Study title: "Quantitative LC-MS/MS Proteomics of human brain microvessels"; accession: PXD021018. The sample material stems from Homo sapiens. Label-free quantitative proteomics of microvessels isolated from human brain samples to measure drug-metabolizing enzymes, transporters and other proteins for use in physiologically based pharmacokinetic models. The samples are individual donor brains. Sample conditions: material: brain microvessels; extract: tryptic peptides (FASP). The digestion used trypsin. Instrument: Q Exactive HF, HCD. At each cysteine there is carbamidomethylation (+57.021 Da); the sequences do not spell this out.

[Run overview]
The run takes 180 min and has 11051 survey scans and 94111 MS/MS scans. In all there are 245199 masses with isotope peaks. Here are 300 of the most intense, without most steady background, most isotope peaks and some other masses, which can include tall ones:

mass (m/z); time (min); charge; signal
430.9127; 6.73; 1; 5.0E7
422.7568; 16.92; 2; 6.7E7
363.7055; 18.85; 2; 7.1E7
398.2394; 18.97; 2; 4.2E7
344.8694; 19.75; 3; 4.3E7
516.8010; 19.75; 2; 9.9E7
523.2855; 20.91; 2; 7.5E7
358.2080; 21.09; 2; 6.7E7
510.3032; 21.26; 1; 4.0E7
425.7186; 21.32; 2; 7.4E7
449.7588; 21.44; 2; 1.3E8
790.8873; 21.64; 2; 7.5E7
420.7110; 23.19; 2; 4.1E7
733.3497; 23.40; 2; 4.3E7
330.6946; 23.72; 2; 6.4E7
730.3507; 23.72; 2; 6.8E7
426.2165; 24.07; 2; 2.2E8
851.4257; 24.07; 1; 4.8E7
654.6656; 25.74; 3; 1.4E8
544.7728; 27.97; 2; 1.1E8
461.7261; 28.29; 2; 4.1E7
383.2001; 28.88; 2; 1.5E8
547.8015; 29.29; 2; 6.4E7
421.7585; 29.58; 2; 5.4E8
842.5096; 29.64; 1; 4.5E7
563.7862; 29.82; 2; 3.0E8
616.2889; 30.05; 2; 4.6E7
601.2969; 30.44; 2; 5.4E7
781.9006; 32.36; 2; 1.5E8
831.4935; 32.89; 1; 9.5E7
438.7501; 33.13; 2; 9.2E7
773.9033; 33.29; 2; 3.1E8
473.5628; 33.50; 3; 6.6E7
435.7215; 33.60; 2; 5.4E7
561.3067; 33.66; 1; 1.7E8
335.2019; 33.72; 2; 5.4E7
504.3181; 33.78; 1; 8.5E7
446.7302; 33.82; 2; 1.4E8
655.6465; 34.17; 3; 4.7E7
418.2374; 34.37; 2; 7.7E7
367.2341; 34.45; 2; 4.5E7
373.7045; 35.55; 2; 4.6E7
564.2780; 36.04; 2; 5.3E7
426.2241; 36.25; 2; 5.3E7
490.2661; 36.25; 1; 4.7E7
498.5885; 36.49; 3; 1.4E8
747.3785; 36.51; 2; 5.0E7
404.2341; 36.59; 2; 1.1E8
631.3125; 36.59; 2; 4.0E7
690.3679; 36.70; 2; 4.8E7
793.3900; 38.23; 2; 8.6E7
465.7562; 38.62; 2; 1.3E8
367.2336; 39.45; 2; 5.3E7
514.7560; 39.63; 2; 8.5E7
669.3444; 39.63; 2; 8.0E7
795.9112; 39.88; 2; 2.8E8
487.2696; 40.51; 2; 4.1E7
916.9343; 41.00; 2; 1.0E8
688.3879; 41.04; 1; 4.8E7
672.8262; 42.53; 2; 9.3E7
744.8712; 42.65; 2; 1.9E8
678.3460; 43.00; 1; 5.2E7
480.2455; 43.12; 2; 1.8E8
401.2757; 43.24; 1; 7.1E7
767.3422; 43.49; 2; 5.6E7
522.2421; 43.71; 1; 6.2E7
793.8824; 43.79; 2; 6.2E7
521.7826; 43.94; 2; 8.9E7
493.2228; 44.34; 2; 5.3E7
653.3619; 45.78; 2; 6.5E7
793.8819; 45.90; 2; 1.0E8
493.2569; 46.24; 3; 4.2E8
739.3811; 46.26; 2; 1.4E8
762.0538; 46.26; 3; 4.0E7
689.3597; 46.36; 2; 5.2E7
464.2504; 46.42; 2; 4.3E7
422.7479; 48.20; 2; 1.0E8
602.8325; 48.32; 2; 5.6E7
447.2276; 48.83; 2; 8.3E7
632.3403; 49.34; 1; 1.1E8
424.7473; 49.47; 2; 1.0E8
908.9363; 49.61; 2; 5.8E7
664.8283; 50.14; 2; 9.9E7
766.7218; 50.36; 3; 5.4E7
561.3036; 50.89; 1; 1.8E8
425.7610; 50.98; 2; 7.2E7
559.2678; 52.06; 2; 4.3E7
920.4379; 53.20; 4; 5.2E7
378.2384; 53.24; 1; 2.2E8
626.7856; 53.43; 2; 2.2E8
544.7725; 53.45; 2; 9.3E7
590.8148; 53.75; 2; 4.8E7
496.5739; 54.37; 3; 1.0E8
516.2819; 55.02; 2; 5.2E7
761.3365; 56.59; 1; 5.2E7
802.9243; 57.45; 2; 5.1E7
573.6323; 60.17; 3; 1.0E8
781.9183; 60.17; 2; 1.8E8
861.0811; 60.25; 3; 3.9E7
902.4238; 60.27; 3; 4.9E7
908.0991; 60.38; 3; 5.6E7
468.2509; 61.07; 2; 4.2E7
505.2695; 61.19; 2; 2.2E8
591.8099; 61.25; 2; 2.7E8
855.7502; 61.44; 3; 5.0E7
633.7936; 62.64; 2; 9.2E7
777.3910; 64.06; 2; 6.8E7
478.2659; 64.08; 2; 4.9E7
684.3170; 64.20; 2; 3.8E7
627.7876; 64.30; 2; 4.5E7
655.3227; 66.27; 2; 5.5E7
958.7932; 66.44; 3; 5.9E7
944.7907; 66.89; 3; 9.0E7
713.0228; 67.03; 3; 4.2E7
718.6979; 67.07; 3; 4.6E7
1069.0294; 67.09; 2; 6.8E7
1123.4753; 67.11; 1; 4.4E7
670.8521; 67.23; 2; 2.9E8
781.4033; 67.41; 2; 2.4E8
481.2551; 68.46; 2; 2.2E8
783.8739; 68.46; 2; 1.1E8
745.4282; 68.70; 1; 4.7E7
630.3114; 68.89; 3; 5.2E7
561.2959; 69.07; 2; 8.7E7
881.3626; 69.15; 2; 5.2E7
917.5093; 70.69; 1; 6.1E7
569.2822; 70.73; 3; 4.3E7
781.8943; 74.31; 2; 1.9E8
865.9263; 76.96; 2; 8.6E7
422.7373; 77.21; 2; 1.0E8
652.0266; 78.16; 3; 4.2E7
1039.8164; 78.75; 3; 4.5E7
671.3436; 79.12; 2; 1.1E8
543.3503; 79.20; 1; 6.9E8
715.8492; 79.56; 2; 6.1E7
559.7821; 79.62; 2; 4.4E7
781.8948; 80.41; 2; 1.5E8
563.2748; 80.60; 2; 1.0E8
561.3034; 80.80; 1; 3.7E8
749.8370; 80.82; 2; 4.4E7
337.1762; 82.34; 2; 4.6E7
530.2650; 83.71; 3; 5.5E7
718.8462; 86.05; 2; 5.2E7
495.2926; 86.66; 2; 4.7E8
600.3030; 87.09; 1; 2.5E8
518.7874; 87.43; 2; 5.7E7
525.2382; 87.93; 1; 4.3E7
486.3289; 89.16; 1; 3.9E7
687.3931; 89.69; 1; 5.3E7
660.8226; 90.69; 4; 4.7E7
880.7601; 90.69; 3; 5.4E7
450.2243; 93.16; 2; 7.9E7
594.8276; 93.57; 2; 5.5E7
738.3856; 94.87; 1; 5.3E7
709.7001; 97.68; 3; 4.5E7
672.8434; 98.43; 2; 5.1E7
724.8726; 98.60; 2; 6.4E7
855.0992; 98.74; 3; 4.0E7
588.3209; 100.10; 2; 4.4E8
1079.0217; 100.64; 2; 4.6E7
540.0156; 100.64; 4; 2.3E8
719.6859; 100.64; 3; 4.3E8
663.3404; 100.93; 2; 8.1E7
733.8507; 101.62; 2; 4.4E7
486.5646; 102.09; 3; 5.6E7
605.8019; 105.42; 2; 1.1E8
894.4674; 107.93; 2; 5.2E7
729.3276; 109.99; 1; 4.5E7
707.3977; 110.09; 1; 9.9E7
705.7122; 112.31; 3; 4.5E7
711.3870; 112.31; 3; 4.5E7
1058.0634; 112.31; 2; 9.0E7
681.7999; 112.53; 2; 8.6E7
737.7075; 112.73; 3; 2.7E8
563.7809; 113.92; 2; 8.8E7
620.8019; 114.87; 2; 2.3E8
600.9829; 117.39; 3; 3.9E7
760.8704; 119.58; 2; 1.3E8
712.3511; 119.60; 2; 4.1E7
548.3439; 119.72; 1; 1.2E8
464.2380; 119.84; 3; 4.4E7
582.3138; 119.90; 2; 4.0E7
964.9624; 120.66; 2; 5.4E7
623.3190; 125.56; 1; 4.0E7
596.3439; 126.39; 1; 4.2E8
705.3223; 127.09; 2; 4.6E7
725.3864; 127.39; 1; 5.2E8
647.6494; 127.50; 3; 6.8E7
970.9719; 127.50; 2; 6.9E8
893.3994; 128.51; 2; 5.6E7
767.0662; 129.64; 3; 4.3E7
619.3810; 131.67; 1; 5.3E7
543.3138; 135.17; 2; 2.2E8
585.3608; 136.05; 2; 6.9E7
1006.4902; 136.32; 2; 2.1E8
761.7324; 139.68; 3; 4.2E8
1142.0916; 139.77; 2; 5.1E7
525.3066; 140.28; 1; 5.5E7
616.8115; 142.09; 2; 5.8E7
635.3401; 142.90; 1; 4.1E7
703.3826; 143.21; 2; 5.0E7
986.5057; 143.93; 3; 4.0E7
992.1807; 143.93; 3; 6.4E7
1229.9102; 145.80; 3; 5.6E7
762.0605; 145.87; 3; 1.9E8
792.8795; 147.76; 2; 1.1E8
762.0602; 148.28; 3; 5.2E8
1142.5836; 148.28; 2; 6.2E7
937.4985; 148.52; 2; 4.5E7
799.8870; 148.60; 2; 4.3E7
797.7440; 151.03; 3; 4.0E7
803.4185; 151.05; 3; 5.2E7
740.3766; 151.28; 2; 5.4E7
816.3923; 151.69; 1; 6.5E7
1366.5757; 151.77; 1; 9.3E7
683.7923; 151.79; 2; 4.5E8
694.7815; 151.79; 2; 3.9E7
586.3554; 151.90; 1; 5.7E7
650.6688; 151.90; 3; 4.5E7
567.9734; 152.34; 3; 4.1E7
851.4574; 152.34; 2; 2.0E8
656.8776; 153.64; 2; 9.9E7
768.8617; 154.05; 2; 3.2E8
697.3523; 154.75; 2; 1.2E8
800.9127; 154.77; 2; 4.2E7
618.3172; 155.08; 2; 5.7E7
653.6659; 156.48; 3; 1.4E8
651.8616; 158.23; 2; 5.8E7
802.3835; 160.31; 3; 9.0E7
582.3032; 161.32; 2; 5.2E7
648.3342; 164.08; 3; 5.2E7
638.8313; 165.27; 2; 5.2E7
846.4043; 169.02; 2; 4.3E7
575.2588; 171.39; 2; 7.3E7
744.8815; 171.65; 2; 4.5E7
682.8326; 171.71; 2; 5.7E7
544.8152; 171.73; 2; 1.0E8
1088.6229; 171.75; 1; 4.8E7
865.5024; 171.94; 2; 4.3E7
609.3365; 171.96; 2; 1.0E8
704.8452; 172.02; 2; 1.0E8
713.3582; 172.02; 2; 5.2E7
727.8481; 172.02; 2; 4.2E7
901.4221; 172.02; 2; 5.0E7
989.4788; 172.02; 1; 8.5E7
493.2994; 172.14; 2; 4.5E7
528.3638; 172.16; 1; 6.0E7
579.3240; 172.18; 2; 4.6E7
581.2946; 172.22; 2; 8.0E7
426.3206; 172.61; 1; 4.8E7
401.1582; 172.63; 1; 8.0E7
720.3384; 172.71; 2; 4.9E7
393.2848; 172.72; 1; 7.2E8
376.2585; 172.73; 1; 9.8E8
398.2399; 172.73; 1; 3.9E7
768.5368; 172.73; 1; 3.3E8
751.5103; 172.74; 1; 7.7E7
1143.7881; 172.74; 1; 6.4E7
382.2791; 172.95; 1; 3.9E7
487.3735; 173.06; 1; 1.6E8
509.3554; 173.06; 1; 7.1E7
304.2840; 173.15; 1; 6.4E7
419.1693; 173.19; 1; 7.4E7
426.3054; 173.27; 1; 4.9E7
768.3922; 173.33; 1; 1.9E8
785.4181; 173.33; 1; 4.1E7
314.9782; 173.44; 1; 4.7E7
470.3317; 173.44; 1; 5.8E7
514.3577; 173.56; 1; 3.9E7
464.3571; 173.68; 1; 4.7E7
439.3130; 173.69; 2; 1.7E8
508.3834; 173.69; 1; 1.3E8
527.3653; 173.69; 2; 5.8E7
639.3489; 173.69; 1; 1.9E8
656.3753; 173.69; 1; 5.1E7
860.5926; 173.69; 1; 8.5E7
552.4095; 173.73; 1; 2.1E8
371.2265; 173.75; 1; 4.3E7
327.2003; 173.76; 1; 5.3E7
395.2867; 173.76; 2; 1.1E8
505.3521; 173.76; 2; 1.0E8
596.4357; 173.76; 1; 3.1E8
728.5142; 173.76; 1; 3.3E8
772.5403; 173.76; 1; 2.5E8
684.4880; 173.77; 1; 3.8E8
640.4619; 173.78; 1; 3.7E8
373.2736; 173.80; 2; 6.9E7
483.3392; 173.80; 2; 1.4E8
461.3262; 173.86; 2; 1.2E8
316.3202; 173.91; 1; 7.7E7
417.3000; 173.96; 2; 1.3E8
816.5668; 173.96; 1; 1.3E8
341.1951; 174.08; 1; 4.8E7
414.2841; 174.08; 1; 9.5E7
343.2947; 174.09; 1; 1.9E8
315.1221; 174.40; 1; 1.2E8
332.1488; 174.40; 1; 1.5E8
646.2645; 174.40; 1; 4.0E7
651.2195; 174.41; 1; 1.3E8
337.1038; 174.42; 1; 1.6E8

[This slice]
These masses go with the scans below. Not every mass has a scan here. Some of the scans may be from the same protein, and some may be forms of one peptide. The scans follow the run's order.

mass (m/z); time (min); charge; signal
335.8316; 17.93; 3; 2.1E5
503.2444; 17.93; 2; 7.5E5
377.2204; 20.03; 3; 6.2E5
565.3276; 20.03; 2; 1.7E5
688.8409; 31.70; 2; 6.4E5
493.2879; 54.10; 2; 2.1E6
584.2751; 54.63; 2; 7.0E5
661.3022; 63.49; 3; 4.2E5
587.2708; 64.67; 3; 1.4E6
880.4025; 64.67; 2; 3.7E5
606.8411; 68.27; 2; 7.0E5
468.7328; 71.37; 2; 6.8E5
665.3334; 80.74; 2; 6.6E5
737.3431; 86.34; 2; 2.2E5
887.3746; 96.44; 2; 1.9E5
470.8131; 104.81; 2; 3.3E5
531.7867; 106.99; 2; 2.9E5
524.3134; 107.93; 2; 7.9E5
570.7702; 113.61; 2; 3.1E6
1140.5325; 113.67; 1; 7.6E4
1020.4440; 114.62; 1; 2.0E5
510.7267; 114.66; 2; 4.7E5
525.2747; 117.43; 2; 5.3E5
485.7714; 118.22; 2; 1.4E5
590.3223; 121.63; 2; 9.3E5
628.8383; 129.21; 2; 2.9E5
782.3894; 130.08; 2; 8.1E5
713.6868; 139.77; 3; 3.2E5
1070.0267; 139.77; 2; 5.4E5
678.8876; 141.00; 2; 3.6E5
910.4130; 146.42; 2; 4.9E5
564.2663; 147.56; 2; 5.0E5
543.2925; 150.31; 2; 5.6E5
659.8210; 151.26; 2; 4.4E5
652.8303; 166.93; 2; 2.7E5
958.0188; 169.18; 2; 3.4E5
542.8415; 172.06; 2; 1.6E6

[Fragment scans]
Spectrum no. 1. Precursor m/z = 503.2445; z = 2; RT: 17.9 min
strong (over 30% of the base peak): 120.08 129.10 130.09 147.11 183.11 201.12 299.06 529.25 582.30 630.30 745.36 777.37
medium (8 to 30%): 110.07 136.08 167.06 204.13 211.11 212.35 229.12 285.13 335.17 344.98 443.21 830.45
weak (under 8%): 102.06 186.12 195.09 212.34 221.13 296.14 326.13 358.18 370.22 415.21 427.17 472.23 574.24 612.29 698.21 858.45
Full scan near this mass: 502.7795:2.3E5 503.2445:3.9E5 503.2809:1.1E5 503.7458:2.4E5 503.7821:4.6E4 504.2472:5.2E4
Annotation: 147.11 y1 | 204.13 y2 | 335.17 y3 | 472.23 y4 | 529.25 y5 | 630.30 y6 | 777.37 y7 | 229.12 b2 | 129.10 y1-18 | 130.09 y1-17 | 186.12 y2-18 | 612.29 y6-18 | 211.11 b2-18 | 358.18 b3-18 | 102.06 a1 | 201.12 a2 | 195.09 int. GH | 296.14 int. TGH | 326.13 int. GHM | 427.17 int. TGHM | 443.21 int. FTGH | 110.07 imm. H | 120.08 imm. F
Shortlist:
  EVFTGHMGK, confident, 99%

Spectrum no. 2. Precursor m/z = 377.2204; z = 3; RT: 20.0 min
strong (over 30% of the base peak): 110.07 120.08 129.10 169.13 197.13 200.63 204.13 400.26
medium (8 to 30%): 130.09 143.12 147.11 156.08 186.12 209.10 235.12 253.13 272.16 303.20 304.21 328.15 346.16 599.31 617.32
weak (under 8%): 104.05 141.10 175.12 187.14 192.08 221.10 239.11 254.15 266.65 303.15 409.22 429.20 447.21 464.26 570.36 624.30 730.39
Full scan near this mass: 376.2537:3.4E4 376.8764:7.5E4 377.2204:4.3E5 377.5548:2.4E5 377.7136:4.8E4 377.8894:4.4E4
Annotation: 147.11 y1 | 204.13 y2 | 303.20 y3 | 400.26 y4 | 200.63 y4^2+ | 570.36 y6 | 209.10 b2 | 346.16 b3 | 447.21 b4 | 617.32 b6 | 730.39 b7 | 129.10 y1-18 | 130.09 y1-17 | 186.12 y2-18 | 328.15 b3-18 | 429.20 b4-18 | 599.31 b6-18 | 169.13 int. PV-28 | 197.13 int. PV | 221.10 int. HT-18 | 239.11 int. HT | 254.15 int. PVG | 272.16 int. TLG | 409.22 int. HTLG | 110.07 imm. H
Shortlist:
  AHHTLGLPVGK, confident, 99%

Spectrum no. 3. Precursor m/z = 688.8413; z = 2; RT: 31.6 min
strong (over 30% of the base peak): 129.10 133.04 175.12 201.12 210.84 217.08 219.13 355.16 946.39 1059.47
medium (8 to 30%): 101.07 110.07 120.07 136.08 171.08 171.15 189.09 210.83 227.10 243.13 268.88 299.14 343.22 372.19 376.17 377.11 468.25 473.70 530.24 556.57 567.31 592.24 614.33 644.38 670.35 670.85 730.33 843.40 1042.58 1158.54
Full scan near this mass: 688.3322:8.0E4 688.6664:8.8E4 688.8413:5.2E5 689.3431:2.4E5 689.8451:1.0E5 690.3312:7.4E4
Annotation: 120.07 y1 | 219.13 y2 | 217.08 b2 | 377.11 b3 | 592.24 b5 | 946.39 b8 | 473.70 b8^2+ | 1059.47 b9 | 530.24 b9^2+ | 1158.54 b10 | 201.12 y2-18 | 189.09 a2 | 227.10 int. PE | 355.16 int. PEQ | 376.17 int. CSK | 468.25 int. PEQL | 567.31 int. PEQLV | 101.07 imm. Q | 133.04 imm. C(cam)
Shortlist:
  SECSKPEQLVVT, confident, 99%

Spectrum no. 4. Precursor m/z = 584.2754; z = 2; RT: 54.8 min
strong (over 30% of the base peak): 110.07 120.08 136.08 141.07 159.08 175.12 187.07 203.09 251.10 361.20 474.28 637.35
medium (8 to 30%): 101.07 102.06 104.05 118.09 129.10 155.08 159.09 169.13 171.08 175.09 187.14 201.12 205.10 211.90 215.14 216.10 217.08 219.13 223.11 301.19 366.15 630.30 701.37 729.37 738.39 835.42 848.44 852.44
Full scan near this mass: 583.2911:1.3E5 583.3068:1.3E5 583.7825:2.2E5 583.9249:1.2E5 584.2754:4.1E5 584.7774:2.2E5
Annotation: 175.12 y1 | 361.20 y2 | 474.28 y3 | 637.35 y4 | 738.39 y5 | 852.44 y6 | 187.07 b2 | 835.42 y6-17 | 159.08 a2 | 216.10 int. NT | 102.06 imm. E | 136.08 imm. Y | 159.09 imm. W
Shortlist:
  GEENTYLWR, confident, 99%

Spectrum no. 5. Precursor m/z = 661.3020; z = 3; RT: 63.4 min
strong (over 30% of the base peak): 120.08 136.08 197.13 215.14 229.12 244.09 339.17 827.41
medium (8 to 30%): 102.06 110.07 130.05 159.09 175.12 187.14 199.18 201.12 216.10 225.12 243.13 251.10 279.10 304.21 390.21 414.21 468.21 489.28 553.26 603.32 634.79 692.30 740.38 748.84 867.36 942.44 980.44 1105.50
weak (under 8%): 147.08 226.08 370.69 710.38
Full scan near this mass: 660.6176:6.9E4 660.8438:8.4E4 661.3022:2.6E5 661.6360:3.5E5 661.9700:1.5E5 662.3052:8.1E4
Annotation: 175.12 y1 | 390.21 y3 | 489.28 y4 | 603.32 y5 | 740.38 y6 | 370.69 y6^2+ | 827.41 y7 | 414.21 y7^2+ | 942.44 y8 | 1105.50 y9 | 553.26 y9^2+ | 634.79 y10^2+ | 692.30 y11^2+ | 748.84 y12^2+ | 243.13 b2 | 225.12 b2-18 | 339.17 b3-18 | 468.21 b4-18 | 102.06 a1 | 215.14 a2 | 201.12 int. LD-28 | 216.10 int. NT | 226.08 int. NE-18 | 229.12 int. LD | 244.09 int. NE | 251.10 int. DY-28 | 279.10 int. DY | 110.07 imm. H | 136.08 imm. Y
Shortlist:
  ELNELDYYDSHNVNTR, confident, 99%

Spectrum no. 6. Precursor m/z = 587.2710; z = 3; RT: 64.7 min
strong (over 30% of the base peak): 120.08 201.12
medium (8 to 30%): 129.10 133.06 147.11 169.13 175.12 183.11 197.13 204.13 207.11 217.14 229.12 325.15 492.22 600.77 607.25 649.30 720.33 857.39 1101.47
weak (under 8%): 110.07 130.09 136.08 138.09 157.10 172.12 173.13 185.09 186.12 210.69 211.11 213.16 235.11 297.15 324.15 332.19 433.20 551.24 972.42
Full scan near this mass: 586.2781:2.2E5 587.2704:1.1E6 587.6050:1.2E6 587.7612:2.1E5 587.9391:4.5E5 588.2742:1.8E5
Annotation: 147.11 y1 | 204.13 y2 | 138.09 y3^2+ | 332.19 y4 | 492.22 y5 | 607.25 y6 | 720.33 y7 | 857.39 y8 | 972.42 y9 | 1101.47 y10 | 551.24 y10^2+ | 600.77 y11^2+ | 649.30 y12^2+ | 229.12 b2 | 129.10 y1-18 | 130.09 y1-17 | 186.12 y2-18 | 211.11 b2-18 | 201.12 a2 | 157.10 int. SP-28 | 169.13 int. PV-28 | 185.09 int. SP | 197.13 int. PV | 207.11 int. FS-28 | 235.11 int. FS | 110.07 imm. H | 120.08 imm. F
Shortlist:
  EVFSPVEDHLDCGAGK, confident, 99%

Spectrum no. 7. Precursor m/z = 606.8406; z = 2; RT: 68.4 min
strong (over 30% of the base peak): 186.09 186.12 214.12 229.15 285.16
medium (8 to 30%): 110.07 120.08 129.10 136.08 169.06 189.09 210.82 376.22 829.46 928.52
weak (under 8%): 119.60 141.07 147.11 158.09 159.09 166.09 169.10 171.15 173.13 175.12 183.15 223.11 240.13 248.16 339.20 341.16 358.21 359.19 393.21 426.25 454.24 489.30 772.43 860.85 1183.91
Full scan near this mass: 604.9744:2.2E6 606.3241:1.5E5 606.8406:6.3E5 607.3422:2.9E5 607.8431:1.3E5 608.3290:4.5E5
Annotation: 147.11 y1 | 248.16 y2 | 376.22 y3 | 489.30 y4 | 772.43 y6 | 829.46 y7 | 928.52 y8 | 186.09 b2 | 285.16 b3 | 129.10 y1-18 | 358.21 y3-18 | 359.19 y3-17 | 169.06 b2-17 | 158.09 a2 | 186.12 int. NV-28 | 214.12 int. NV | 341.16 int. GPW | 454.24 int. GPWI | 159.09 imm. W
Shortlist:
  ANVVGPWIQTK, confident, 99%

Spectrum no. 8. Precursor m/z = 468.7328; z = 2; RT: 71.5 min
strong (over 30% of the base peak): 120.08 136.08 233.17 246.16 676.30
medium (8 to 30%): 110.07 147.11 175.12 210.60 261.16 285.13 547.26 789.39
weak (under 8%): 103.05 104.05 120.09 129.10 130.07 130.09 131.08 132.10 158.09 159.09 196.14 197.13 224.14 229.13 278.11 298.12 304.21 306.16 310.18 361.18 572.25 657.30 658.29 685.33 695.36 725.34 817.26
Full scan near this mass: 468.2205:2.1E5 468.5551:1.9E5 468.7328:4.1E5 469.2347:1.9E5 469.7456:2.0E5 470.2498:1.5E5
Annotation: 175.12 y1 | 246.16 y2 | 361.18 y3 | 547.26 y4 | 676.30 y5 | 789.39 y6 | 261.16 b2 | 158.09 y1-17 | 229.13 y2-17 | 658.29 y5-18 | 233.17 a2 | 120.08 imm. F | 159.09 imm. W
Shortlist:
  FLEWDAR, confident, 99%

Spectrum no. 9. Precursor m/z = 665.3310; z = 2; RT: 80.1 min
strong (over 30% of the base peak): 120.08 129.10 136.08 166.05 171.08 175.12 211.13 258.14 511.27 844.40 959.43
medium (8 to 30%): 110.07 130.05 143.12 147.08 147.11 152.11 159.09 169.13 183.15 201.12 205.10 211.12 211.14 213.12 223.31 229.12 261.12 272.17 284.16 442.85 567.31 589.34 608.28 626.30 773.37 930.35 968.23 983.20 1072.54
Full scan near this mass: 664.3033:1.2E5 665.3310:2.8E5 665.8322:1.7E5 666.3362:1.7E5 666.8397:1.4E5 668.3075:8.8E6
Annotation: 175.12 y1 | 511.27 y5 | 626.30 y6 | 773.37 y7 | 844.40 y8 | 959.43 y9 | 258.14 b3 | 201.12 int. LD-28 | 229.12 int. LD | 110.07 imm. H | 120.08 imm. F
Shortlist:
  SGLLDAFDGHAAR, confident, 99%

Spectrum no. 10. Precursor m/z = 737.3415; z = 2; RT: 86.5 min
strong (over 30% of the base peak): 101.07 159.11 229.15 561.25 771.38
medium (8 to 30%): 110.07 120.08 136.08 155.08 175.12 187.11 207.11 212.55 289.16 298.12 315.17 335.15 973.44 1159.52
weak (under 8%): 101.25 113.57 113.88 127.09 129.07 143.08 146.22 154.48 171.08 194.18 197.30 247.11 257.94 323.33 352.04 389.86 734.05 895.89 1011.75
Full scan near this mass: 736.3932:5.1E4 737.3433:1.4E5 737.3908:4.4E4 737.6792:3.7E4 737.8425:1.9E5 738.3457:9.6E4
Annotation: 175.12 y1 | 335.15 y2 | 561.25 y4 | 771.38 y6 | 973.44 y8 | 1159.52 y9 | 187.11 b2 | 315.17 b3 | 159.11 a2 | 101.07 imm. Q
Shortlist:
  SVQWSDPLPECR, confident, 99%

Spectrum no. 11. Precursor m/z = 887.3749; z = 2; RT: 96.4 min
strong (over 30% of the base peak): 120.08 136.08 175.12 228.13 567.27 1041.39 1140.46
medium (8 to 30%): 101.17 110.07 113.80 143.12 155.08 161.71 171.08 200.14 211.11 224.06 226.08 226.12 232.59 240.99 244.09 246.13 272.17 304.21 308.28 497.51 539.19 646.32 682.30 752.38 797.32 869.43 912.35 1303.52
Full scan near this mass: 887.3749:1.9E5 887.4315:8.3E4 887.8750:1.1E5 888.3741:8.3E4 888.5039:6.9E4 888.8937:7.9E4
Annotation: 175.12 y1 | 567.27 y4 | 682.30 y5 | 797.32 y6 | 912.35 y7 | 1041.39 y8 | 1140.46 y9 | 1303.52 y10 | 228.13 b2 | 211.11 b2-17 | 200.14 a2 | 226.08 int. NE-18 | 244.09 int. NE | 120.08 imm. F | 136.08 imm. Y
Shortlist:
  LNENYVEDDDNMFR, confident, 99%

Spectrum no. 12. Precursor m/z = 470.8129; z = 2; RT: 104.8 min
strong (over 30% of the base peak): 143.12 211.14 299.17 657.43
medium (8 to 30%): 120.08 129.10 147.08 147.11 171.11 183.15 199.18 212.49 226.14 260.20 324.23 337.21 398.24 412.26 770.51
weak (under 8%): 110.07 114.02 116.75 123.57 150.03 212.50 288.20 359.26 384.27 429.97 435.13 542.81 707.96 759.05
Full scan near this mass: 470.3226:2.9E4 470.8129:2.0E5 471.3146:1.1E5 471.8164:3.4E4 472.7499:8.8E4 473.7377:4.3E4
Annotation: 147.11 y1 | 260.20 y2 | 359.26 y3 | 657.43 y6 | 770.51 y7 | 171.11 b2 | 398.24 b4 | 129.10 y1-18 | 143.12 a2 | 299.17 int. LNA | 412.26 int. LLNA
Shortlist:
  GLLNAIVIK, confident, 99%

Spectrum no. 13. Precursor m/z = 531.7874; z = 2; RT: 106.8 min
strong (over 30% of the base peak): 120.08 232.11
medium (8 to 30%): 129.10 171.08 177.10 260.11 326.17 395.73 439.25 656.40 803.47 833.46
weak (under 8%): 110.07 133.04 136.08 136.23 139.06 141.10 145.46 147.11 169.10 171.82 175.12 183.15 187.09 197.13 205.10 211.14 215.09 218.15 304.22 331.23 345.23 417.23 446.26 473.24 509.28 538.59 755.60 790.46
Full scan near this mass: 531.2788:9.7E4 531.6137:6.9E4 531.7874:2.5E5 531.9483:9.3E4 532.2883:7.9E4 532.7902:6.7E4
Annotation: 147.11 y1 | 218.15 y2 | 331.23 y3 | 446.26 y4 | 656.40 y6 | 803.47 y7 | 260.11 b2 | 129.10 y1-18 | 133.04 a1 | 232.11 a2 | 183.15 int. PI-28 | 211.14 int. PI | 326.17 int. PID | 439.25 int. PIDL | 473.24 int. FPID | 120.08 imm. F
Shortlist:
  CVFPIDLAK, confident, 99%

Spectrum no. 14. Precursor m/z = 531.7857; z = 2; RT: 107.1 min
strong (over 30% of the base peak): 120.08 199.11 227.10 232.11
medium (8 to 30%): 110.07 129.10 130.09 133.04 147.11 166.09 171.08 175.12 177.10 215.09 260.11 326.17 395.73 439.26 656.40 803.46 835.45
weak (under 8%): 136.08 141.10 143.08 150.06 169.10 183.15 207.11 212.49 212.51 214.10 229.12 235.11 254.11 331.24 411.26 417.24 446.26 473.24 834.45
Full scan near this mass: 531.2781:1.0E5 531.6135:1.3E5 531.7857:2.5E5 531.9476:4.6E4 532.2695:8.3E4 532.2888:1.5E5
Same precursor as scan 13 and at about the same time. The peaks in common include scan 13's b2, y1, y3, y4, y6 and y7.
Annotation: 147.11 y1 | 331.24 y3 | 446.26 y4 | 656.40 y6 | 803.46 y7 | 260.11 b2 | 129.10 y1-18 | 130.09 y1-17 | 133.04 a1 | 232.11 a2 | 229.12 int. ID | 326.17 int. PID | 439.26 int. PIDL | 473.24 int. FPID | 120.08 imm. F
Shortlist:
  CVFPIDLAK, confident, 99%

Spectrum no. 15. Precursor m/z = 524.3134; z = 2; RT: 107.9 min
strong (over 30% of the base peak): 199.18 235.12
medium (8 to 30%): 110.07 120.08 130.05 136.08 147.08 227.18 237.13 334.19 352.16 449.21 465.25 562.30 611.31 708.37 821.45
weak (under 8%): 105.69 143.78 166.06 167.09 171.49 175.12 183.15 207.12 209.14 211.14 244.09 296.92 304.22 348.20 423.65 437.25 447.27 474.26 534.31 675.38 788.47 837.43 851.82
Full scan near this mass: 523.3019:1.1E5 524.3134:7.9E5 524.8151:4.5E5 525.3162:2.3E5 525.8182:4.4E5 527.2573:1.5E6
Annotation: 147.08 y1 | 611.31 y5 | 708.37 y6 | 821.45 y7 | 227.18 b2 | 788.47 b7 | 130.05 y1-17 | 199.18 a2 | 183.15 int. LP-28 | 207.12 int. PH-28 | 209.14 int. HV-28 | 211.14 int. LP | 235.12 int. PH | 237.13 int. HV | 334.19 int. PHV | 348.20 int. LPH | 352.16 int. HVD | 447.27 int. LPHV | 449.21 int. PHVD | 465.25 int. HVDI | 562.30 int. PHVDI | 110.07 imm. H
Shortlist:
  LILPHVDIQ, confident, 99%

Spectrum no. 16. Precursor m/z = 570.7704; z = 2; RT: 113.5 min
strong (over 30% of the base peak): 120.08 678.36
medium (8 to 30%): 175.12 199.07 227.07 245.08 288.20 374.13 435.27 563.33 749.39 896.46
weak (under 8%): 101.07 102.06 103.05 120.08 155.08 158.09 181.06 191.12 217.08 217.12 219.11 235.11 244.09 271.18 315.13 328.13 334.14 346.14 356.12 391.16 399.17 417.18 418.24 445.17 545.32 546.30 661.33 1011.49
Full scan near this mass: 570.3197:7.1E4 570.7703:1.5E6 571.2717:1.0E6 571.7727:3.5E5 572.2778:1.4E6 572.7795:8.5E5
Annotation: 175.12 y1 | 288.20 y2 | 435.27 y3 | 563.33 y4 | 678.36 y5 | 749.39 y6 | 896.46 y7 | 1011.49 y8 | 245.08 b2 | 158.09 y1-17 | 271.18 y2-17 | 418.24 y3-17 | 545.32 y4-18 | 546.30 y4-17 | 661.33 y5-17 | 227.07 b2-18 | 374.13 b3-18 | 445.17 b4-18 | 102.06 a1 | 217.08 a2 | 191.12 int. FA-28 | 219.11 int. FA | 244.09 int. DQ | 315.13 int. ADQ | 334.14 int. DFA | 391.16 int. DQF | 101.07 imm. Q | 120.08 imm. F
Shortlist:
  EDFADQFLR, confident, 99%

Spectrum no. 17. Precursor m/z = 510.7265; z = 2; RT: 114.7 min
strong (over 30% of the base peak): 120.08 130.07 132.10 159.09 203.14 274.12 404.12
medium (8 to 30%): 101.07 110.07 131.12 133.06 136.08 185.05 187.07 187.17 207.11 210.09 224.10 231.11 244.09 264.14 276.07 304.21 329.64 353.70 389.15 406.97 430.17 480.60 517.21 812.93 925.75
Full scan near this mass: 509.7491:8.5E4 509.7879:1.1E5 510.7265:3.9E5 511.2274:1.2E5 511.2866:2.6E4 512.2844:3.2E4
Annotation: 132.10 y1 | 203.14 y2 | 274.12 b2 | 389.15 b3 | 517.21 b4 | 404.12 int. CDQ | 430.17 int. DQW | 101.07 imm. Q | 159.09 imm. W
Shortlist:
  ICDQWDAL, confident, 98%

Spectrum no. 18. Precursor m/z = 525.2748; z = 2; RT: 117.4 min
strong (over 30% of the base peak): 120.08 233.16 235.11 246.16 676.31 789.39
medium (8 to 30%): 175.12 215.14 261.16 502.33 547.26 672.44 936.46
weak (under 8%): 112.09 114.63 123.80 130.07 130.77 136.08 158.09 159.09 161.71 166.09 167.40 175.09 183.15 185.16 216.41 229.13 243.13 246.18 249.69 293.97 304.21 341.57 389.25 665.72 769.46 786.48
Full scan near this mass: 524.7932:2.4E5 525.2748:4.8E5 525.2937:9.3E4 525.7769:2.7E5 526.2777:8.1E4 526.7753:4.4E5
Compared with scan 8, this peptide measures about 113.08 Da heavier. Shared peaks include that scan's y1, y2, y4, y5 and y6.
Annotation: 175.12 y1 | 246.16 y2 | 547.26 y4 | 676.31 y5 | 789.39 y6 | 936.46 y7 | 261.16 b2 | 158.09 y1-17 | 229.13 y2-17 | 233.16 a2 | 215.14 int. LE-28 | 243.13 int. LE | 112.09 imm. R-17 | 120.08 imm. F | 159.09 imm. W
Shortlist:
  LFLEWDAR, confident, 99%

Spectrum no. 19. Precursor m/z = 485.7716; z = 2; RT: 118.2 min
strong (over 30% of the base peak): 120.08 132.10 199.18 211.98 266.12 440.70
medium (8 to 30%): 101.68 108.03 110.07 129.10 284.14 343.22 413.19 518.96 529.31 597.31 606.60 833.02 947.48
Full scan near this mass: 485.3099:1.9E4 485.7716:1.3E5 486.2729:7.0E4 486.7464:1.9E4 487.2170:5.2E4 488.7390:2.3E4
Annotation: 132.10 y1 | 266.12 b2 | 413.19 b3 | 597.31 b5 | 110.07 imm. H | 120.08 imm. F
Shortlist:
  HQFLAEIL, probable, 95%

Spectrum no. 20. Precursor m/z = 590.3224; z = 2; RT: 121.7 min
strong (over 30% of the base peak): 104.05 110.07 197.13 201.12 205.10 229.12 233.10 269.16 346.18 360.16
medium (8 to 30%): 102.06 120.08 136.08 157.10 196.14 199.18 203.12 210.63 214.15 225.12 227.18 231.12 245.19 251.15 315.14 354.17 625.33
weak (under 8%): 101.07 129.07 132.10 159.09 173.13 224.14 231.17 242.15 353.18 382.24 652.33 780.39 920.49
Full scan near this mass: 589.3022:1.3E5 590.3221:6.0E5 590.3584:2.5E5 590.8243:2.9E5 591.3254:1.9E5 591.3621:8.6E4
Annotation: 132.10 y1 | 269.16 y2 | 382.24 y3 | 625.33 y5 | 242.15 b2 | 251.15 y2-18 | 920.49 y8-18 | 224.14 b2-18 | 225.12 b2-17 | 353.18 b3-18 | 354.17 b3-17 | 652.33 b6-18 | 780.39 b7-18 | 101.07 a1 | 214.15 a2 | 102.06 imm. E | 110.07 imm. H
Shortlist:
  QLEAIDQLHL, confident, 99%

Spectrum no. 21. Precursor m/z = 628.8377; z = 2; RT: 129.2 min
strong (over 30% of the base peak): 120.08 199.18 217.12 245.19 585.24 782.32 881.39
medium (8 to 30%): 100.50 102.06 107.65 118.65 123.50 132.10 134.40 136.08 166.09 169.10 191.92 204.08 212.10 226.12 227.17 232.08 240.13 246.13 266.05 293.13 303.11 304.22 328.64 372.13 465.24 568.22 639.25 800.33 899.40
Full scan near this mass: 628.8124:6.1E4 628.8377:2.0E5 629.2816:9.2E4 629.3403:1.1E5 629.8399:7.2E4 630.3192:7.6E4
Annotation: 132.10 y1 | 245.19 y2 | 232.08 b2 | 303.11 b3 | 585.24 b6 | 800.33 b9 | 899.40 b10 | 227.17 y2-18 | 568.22 b6-17 | 639.25 b7-17 | 782.32 b9-18 | 881.39 b10-18 | 204.08 a2 | 169.10 int. PA | 212.10 int. NP | 240.13 int. PAA
Shortlist:
  ACANPAAGSVILL, confident, 98%

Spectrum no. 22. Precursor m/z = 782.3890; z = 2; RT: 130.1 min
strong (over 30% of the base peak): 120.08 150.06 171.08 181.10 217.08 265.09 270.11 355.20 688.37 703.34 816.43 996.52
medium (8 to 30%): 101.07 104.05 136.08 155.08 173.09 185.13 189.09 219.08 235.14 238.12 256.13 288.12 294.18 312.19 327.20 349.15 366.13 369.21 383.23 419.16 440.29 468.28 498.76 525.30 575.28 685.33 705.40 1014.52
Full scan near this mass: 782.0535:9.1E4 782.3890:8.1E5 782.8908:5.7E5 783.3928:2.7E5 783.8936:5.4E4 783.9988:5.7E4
Annotation: 150.06 y1 | 265.09 y2 | 366.13 y3 | 369.21 b4 | 468.28 b5 | 525.30 b6 | 688.37 b7 | 816.43 b8 | 1014.52 b10 | 419.16 y4-18 | 996.52 b10-18 | 440.29 a5 | 155.08 int. AT-18 | 173.09 int. AT | 185.13 int. LA | 189.09 int. TD-28 | 217.08 int. TD | 238.12 int. PSA-18 | 256.13 int. PSA | 270.11 int. ATD-18 | 288.12 int. ATD | 294.18 int. PTL-18 | 312.19 int. PTL | 349.15 int. GYQ | 355.20 int. PSAV | 383.23 int. PTLA | 575.28 int. PSAVGY | 101.07 imm. Q | 104.05 imm. M | 136.08 imm. Y
Shortlist:
  IPSAVGYQPTLATDM, confident, 99%

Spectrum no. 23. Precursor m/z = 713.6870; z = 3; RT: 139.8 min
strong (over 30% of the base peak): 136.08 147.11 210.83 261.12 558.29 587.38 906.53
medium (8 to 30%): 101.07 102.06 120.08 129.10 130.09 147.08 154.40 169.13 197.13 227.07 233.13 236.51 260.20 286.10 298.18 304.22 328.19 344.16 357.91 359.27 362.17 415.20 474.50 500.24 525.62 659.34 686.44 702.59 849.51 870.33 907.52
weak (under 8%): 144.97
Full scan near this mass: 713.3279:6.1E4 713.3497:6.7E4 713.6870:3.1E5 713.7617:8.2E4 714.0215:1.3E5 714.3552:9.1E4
Annotation: 147.11 y1 | 260.20 y2 | 359.27 y3 | 587.38 y5 | 686.44 y6 | 849.51 y7 | 906.53 y8 | 261.12 b2 | 362.17 b3 | 558.29 b5 | 659.34 b6 | 129.10 y1-18 | 130.09 y1-17 | 344.16 b3-18 | 233.13 a2 | 169.13 int. PV-28 | 197.13 int. PV | 298.18 int. TPV | 328.19 int. VDL | 500.24 int. PVTSD | 101.07 imm. Q | 102.06 imm. E | 136.08 imm. Y
Shortlist:
  PYTPVTSDEDQGYVDLVIK, confident, 99%

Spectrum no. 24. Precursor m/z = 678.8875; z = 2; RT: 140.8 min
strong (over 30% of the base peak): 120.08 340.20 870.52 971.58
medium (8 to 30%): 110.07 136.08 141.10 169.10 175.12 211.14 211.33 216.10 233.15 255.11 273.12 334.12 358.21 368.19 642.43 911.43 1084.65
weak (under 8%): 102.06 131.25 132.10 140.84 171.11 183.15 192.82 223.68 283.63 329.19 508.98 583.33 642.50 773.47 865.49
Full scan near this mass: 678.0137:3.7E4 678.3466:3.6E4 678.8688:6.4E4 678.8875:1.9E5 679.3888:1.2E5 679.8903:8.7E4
Annotation: 175.12 y1 | 642.43 y5 | 773.47 y6 | 870.52 y7 | 971.58 y8 | 1084.65 y9 | 216.10 b3 | 273.12 b4 | 255.11 b4-18 | 368.19 b5-18 | 171.11 int. GI | 583.33 int. PMLQL
Shortlist:
  GGTGITPMLQLIR, confident, 99%

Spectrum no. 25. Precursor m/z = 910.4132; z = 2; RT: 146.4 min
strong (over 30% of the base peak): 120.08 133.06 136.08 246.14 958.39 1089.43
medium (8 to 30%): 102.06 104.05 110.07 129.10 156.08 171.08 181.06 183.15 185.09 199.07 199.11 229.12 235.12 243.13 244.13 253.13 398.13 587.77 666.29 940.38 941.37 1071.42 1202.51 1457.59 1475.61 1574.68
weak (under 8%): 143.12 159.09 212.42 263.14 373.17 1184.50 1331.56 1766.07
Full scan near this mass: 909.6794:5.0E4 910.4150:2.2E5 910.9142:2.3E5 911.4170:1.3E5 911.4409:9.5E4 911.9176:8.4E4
Annotation: 133.06 y1 | 246.14 y2 | 958.39 b8 | 1089.43 b9 | 1202.51 b10 | 1331.56 b11 | 666.29 b11^2+ | 1475.61 b13 | 1574.68 b14 | 229.12 y2-17 | 398.13 b4-18 | 940.38 b8-18 | 1071.42 b9-18 | 1184.50 b10-18 | 1457.59 b13-18 | 102.06 a1 | 243.13 int. IE | 244.13 int. SGV | 373.17 int. ESGV | 104.05 imm. M | 110.07 imm. H | 136.08 imm. Y
Shortlist:
  EGNDLYHEMIESGVIN, probable, 90%

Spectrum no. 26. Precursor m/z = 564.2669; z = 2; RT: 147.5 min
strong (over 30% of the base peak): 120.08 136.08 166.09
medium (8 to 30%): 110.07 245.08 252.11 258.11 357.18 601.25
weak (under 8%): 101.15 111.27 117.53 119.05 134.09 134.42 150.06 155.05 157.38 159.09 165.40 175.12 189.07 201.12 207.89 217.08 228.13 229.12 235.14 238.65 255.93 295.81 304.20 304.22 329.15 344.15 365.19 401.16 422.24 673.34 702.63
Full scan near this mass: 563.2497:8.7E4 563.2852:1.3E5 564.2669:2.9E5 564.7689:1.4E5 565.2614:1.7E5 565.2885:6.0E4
Annotation: 166.09 y1 | 329.15 y2 | 245.08 b2 | 344.15 b3 | 601.25 b5 | 217.08 a2 | 201.12 int. EV-28 | 228.13 int. VQ | 229.12 int. EV | 258.11 int. QE | 357.18 int. EVQ | 120.08 imm. F | 136.08 imm. Y
Shortlist:
  DEVQEVVYF, confident, 98%

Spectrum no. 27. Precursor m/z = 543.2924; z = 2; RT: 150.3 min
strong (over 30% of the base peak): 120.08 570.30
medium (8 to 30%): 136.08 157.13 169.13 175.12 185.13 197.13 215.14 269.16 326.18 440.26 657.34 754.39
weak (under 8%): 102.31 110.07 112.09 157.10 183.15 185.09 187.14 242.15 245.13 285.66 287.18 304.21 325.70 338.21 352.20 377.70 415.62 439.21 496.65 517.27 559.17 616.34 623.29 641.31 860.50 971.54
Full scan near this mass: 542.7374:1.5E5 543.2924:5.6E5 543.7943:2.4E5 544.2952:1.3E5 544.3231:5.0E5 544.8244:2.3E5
Annotation: 269.16 y2 | 326.18 y3 | 570.30 y5 | 285.66 y5^2+ | 657.34 y6 | 754.39 y7 | 377.70 y7^2+ | 185.13 b2 | 157.13 a2 | 157.10 int. PS-28 | 185.09 int. PS | 245.13 int. FP | 439.21 int. PFGH | 623.29 int. PSPFGH | 110.07 imm. H | 120.08 imm. F
Shortlist:
  LAFPSPFGHL, confident, 99%

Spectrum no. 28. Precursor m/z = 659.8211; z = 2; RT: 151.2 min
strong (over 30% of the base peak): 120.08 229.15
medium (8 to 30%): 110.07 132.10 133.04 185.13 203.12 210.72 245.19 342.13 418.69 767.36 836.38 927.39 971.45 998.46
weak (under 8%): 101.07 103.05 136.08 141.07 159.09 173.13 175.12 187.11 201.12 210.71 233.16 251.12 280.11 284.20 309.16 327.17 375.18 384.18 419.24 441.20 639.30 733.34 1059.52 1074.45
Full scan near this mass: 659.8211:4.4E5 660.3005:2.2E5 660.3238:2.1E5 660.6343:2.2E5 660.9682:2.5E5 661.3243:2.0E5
Annotation: 132.10 y1 | 245.19 y2 | 441.20 b4 | 639.30 b6 | 767.36 b7 | 927.39 b8 | 1074.45 b9 | 309.16 int. PTQ-18 | 327.17 int. PTQ | 342.13 int. PED | 101.07 imm. Q | 120.08 imm. F | 133.04 imm. C(cam)
Shortlist:
  VPEDPTQCFLL, confident, 99%

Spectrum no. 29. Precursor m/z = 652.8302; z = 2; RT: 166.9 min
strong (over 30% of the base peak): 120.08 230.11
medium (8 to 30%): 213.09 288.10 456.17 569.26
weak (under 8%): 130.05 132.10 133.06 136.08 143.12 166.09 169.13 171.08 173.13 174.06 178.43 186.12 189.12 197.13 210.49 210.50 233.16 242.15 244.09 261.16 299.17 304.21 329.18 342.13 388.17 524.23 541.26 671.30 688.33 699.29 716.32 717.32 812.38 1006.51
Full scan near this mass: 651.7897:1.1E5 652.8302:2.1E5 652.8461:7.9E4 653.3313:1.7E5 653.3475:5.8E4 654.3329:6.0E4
Annotation: 133.06 y1 | 230.11 y2 | 329.18 y3 | 213.09 b2 | 342.13 b3 | 456.17 b4 | 569.26 b5 | 716.32 b6 | 699.29 b6-17 | 812.38 b7-17 | 541.26 a5 | 688.33 a6 | 169.13 int. VP-28 | 197.13 int. VP | 233.16 int. IF-28 | 244.09 int. EN | 261.16 int. IF | 120.08 imm. F
Shortlist:
  PDENIFLFVPN, confident, 99%

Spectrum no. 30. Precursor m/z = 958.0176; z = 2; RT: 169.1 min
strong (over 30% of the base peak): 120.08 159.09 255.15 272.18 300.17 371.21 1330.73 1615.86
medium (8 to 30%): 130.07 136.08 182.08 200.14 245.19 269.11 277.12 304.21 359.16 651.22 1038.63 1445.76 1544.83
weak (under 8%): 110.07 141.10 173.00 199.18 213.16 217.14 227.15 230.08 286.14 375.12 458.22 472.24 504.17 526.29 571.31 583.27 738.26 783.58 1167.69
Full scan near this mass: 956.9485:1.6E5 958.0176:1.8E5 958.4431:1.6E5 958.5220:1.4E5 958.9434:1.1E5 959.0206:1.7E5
Annotation: 245.19 y2 | 1038.63 y9 | 1330.73 y11 | 1445.76 y12 | 1544.83 y13 | 1615.86 y14 | 300.17 b2 | 371.21 b3 | 272.18 a2 | 213.16 int. IV | 286.14 int. AVD | 136.08 imm. Y | 159.09 imm. W
Shortlist:
  WLAVDYENVRPDIVLL, probable, 90%

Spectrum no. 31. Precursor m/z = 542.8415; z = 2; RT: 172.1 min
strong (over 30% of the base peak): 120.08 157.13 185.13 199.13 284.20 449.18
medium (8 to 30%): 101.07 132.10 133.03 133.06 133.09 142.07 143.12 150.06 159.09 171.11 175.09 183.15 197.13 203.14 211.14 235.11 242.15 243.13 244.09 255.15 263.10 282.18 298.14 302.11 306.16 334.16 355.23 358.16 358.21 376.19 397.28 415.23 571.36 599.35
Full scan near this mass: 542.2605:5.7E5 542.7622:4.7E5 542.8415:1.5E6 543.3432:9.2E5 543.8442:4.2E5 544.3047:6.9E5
Annotation: 203.14 y2 | 185.13 b2 | 284.20 b3 | 397.28 b4 | 242.15 y3-18 | 157.13 a2 | 282.18 int. IAP | 358.21 int. PLF | 415.23 int. PLFG | 120.08 imm. F
Shortlist:
  ALVIAPLFGIA, possible, 60%

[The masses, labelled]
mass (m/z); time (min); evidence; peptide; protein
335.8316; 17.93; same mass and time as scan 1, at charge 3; EVFTGHMGK; ATP5F1B
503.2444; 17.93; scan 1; EVFTGHMGK; ATP5F1B
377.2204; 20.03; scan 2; AHHTLGLPVGK; CYB5R1
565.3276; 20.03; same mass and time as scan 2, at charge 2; AHHTLGLPVGK; CYB5R1
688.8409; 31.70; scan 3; SECSKPEQLVVT; SLC25A3
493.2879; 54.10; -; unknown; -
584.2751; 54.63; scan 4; GEENTYLWR; SLC25A3
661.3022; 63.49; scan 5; ELNELDYYDSHNVNTR; ACTN4
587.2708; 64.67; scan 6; EVFSPVEDHLDCGAGK; SCRN1
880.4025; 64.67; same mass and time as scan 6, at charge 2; EVFSPVEDHLDCGAGK; SCRN1
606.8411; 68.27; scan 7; ANVVGPWIQTK; ACTN4
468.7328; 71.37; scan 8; FLEWDAR; NDUFA9
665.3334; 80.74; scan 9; SGLLDAFDGHAAR; CDIPT
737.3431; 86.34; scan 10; SVQWSDPLPECR; CD55
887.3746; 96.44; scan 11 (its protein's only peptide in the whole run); LNENYVEDDDNMFR; NMT1 (or a close relative) (rests on one peptide)
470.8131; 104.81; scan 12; GLLNAIVIK; OAT
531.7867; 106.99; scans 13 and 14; CVFPIDLAK; SLC25A22 (or a close relative)
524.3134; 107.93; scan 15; LILPHVDIQ; IDH2
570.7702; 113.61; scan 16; EDFADQFLR; SURF4
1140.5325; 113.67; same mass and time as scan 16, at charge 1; EDFADQFLR; SURF4
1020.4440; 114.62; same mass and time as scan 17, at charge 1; ICDQWDAL; ACTN4
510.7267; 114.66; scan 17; ICDQWDAL; ACTN4
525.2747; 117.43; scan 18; LFLEWDAR; NDUFA9
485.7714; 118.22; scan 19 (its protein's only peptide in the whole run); HQFLAEIL; DIP2B (rests on one peptide)
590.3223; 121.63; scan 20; QLEAIDQLHL; ACTN4
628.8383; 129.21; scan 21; ACANPAAGSVILL; PGK1
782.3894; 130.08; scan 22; IPSAVGYQPTLATDM; ATP5F1B
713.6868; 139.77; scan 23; PYTPVTSDEDQGYVDLVIK; CYB5R1
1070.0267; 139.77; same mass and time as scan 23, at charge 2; PYTPVTSDEDQGYVDLVIK; CYB5R1
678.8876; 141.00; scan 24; GGTGITPMLQLIR; CYB5R1 (or a close relative)
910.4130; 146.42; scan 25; EGNDLYHEMIESGVIN; ATP5F1B
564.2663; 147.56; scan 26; DEVQEVVYF; SCRN1 (or a close relative)
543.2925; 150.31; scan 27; LAFPSPFGHL; SQSTM1
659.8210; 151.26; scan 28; VPEDPTQCFLL; CYB5R1
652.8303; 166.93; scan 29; PDENIFLFVPN; CDIPT
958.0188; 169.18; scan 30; WLAVDYENVRPDIVLL; OAT
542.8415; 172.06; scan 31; ALVIAPLFGIA (uncertain); SLC25A22 (or a close relative), if the peptide is right

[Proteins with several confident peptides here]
- Scans 1, 22 and 25: 3 peptides of ATP synthase F(1) complex subunit beta, mitochondrial (ATP5F1B, P06576). These scans cover residues 242-257, 325-339 and 472-480 of its 529 residues.
- Scans 2, 23, 24 and 28: 4 peptides of NADH-cytochrome b5 reductase 1 (CYB5R1, Q9UHQ9). These scans cover residues 71-81, 97-115, 184-196 and 201-211 of its 305 residues. 1 of the peptides could also come from a close relative.
- Scans 3 and 4: 2 peptides of Solute carrier family 25 member 3 (SLC25A3, Q00325). These scans cover residues 153-161 and 255-266 of its 362 residues.
- Scans 5, 7, 17 and 20: 4 peptides of Alpha-actinin-4 (ACTN4, O43707). These scans cover residues 479-494, 498-505, 522-531 and 658-668 of its 911 residues.
- Scans 6 and 26: 2 peptides of Secernin-1 (SCRN1, Q12765). These scans cover residues 33-41 and 224-239 of its 414 residues. 1 of the peptides could also come from a close relative.
- Scans 8 and 18: 2 peptides of NADH dehydrogenase [ubiquinone] 1 alpha subcomplex subunit 9, mitochondrial (NDUFA9, Q16795). These scans cover residues 104-111 of its 377 residues.
- Scans 9 and 29: 2 peptides of CDP-diacylglycerol--inositol 3-phosphatidyltransferase (CDIPT, O14735). These scans cover residues 2-12 and 43-55 of its 213 residues.
- Scans 12 and 30: 2 peptides of Ornithine aminotransferase, mitochondrial (OAT, P04181). These scans cover residues 275-290 and 375-383 of its 439 residues.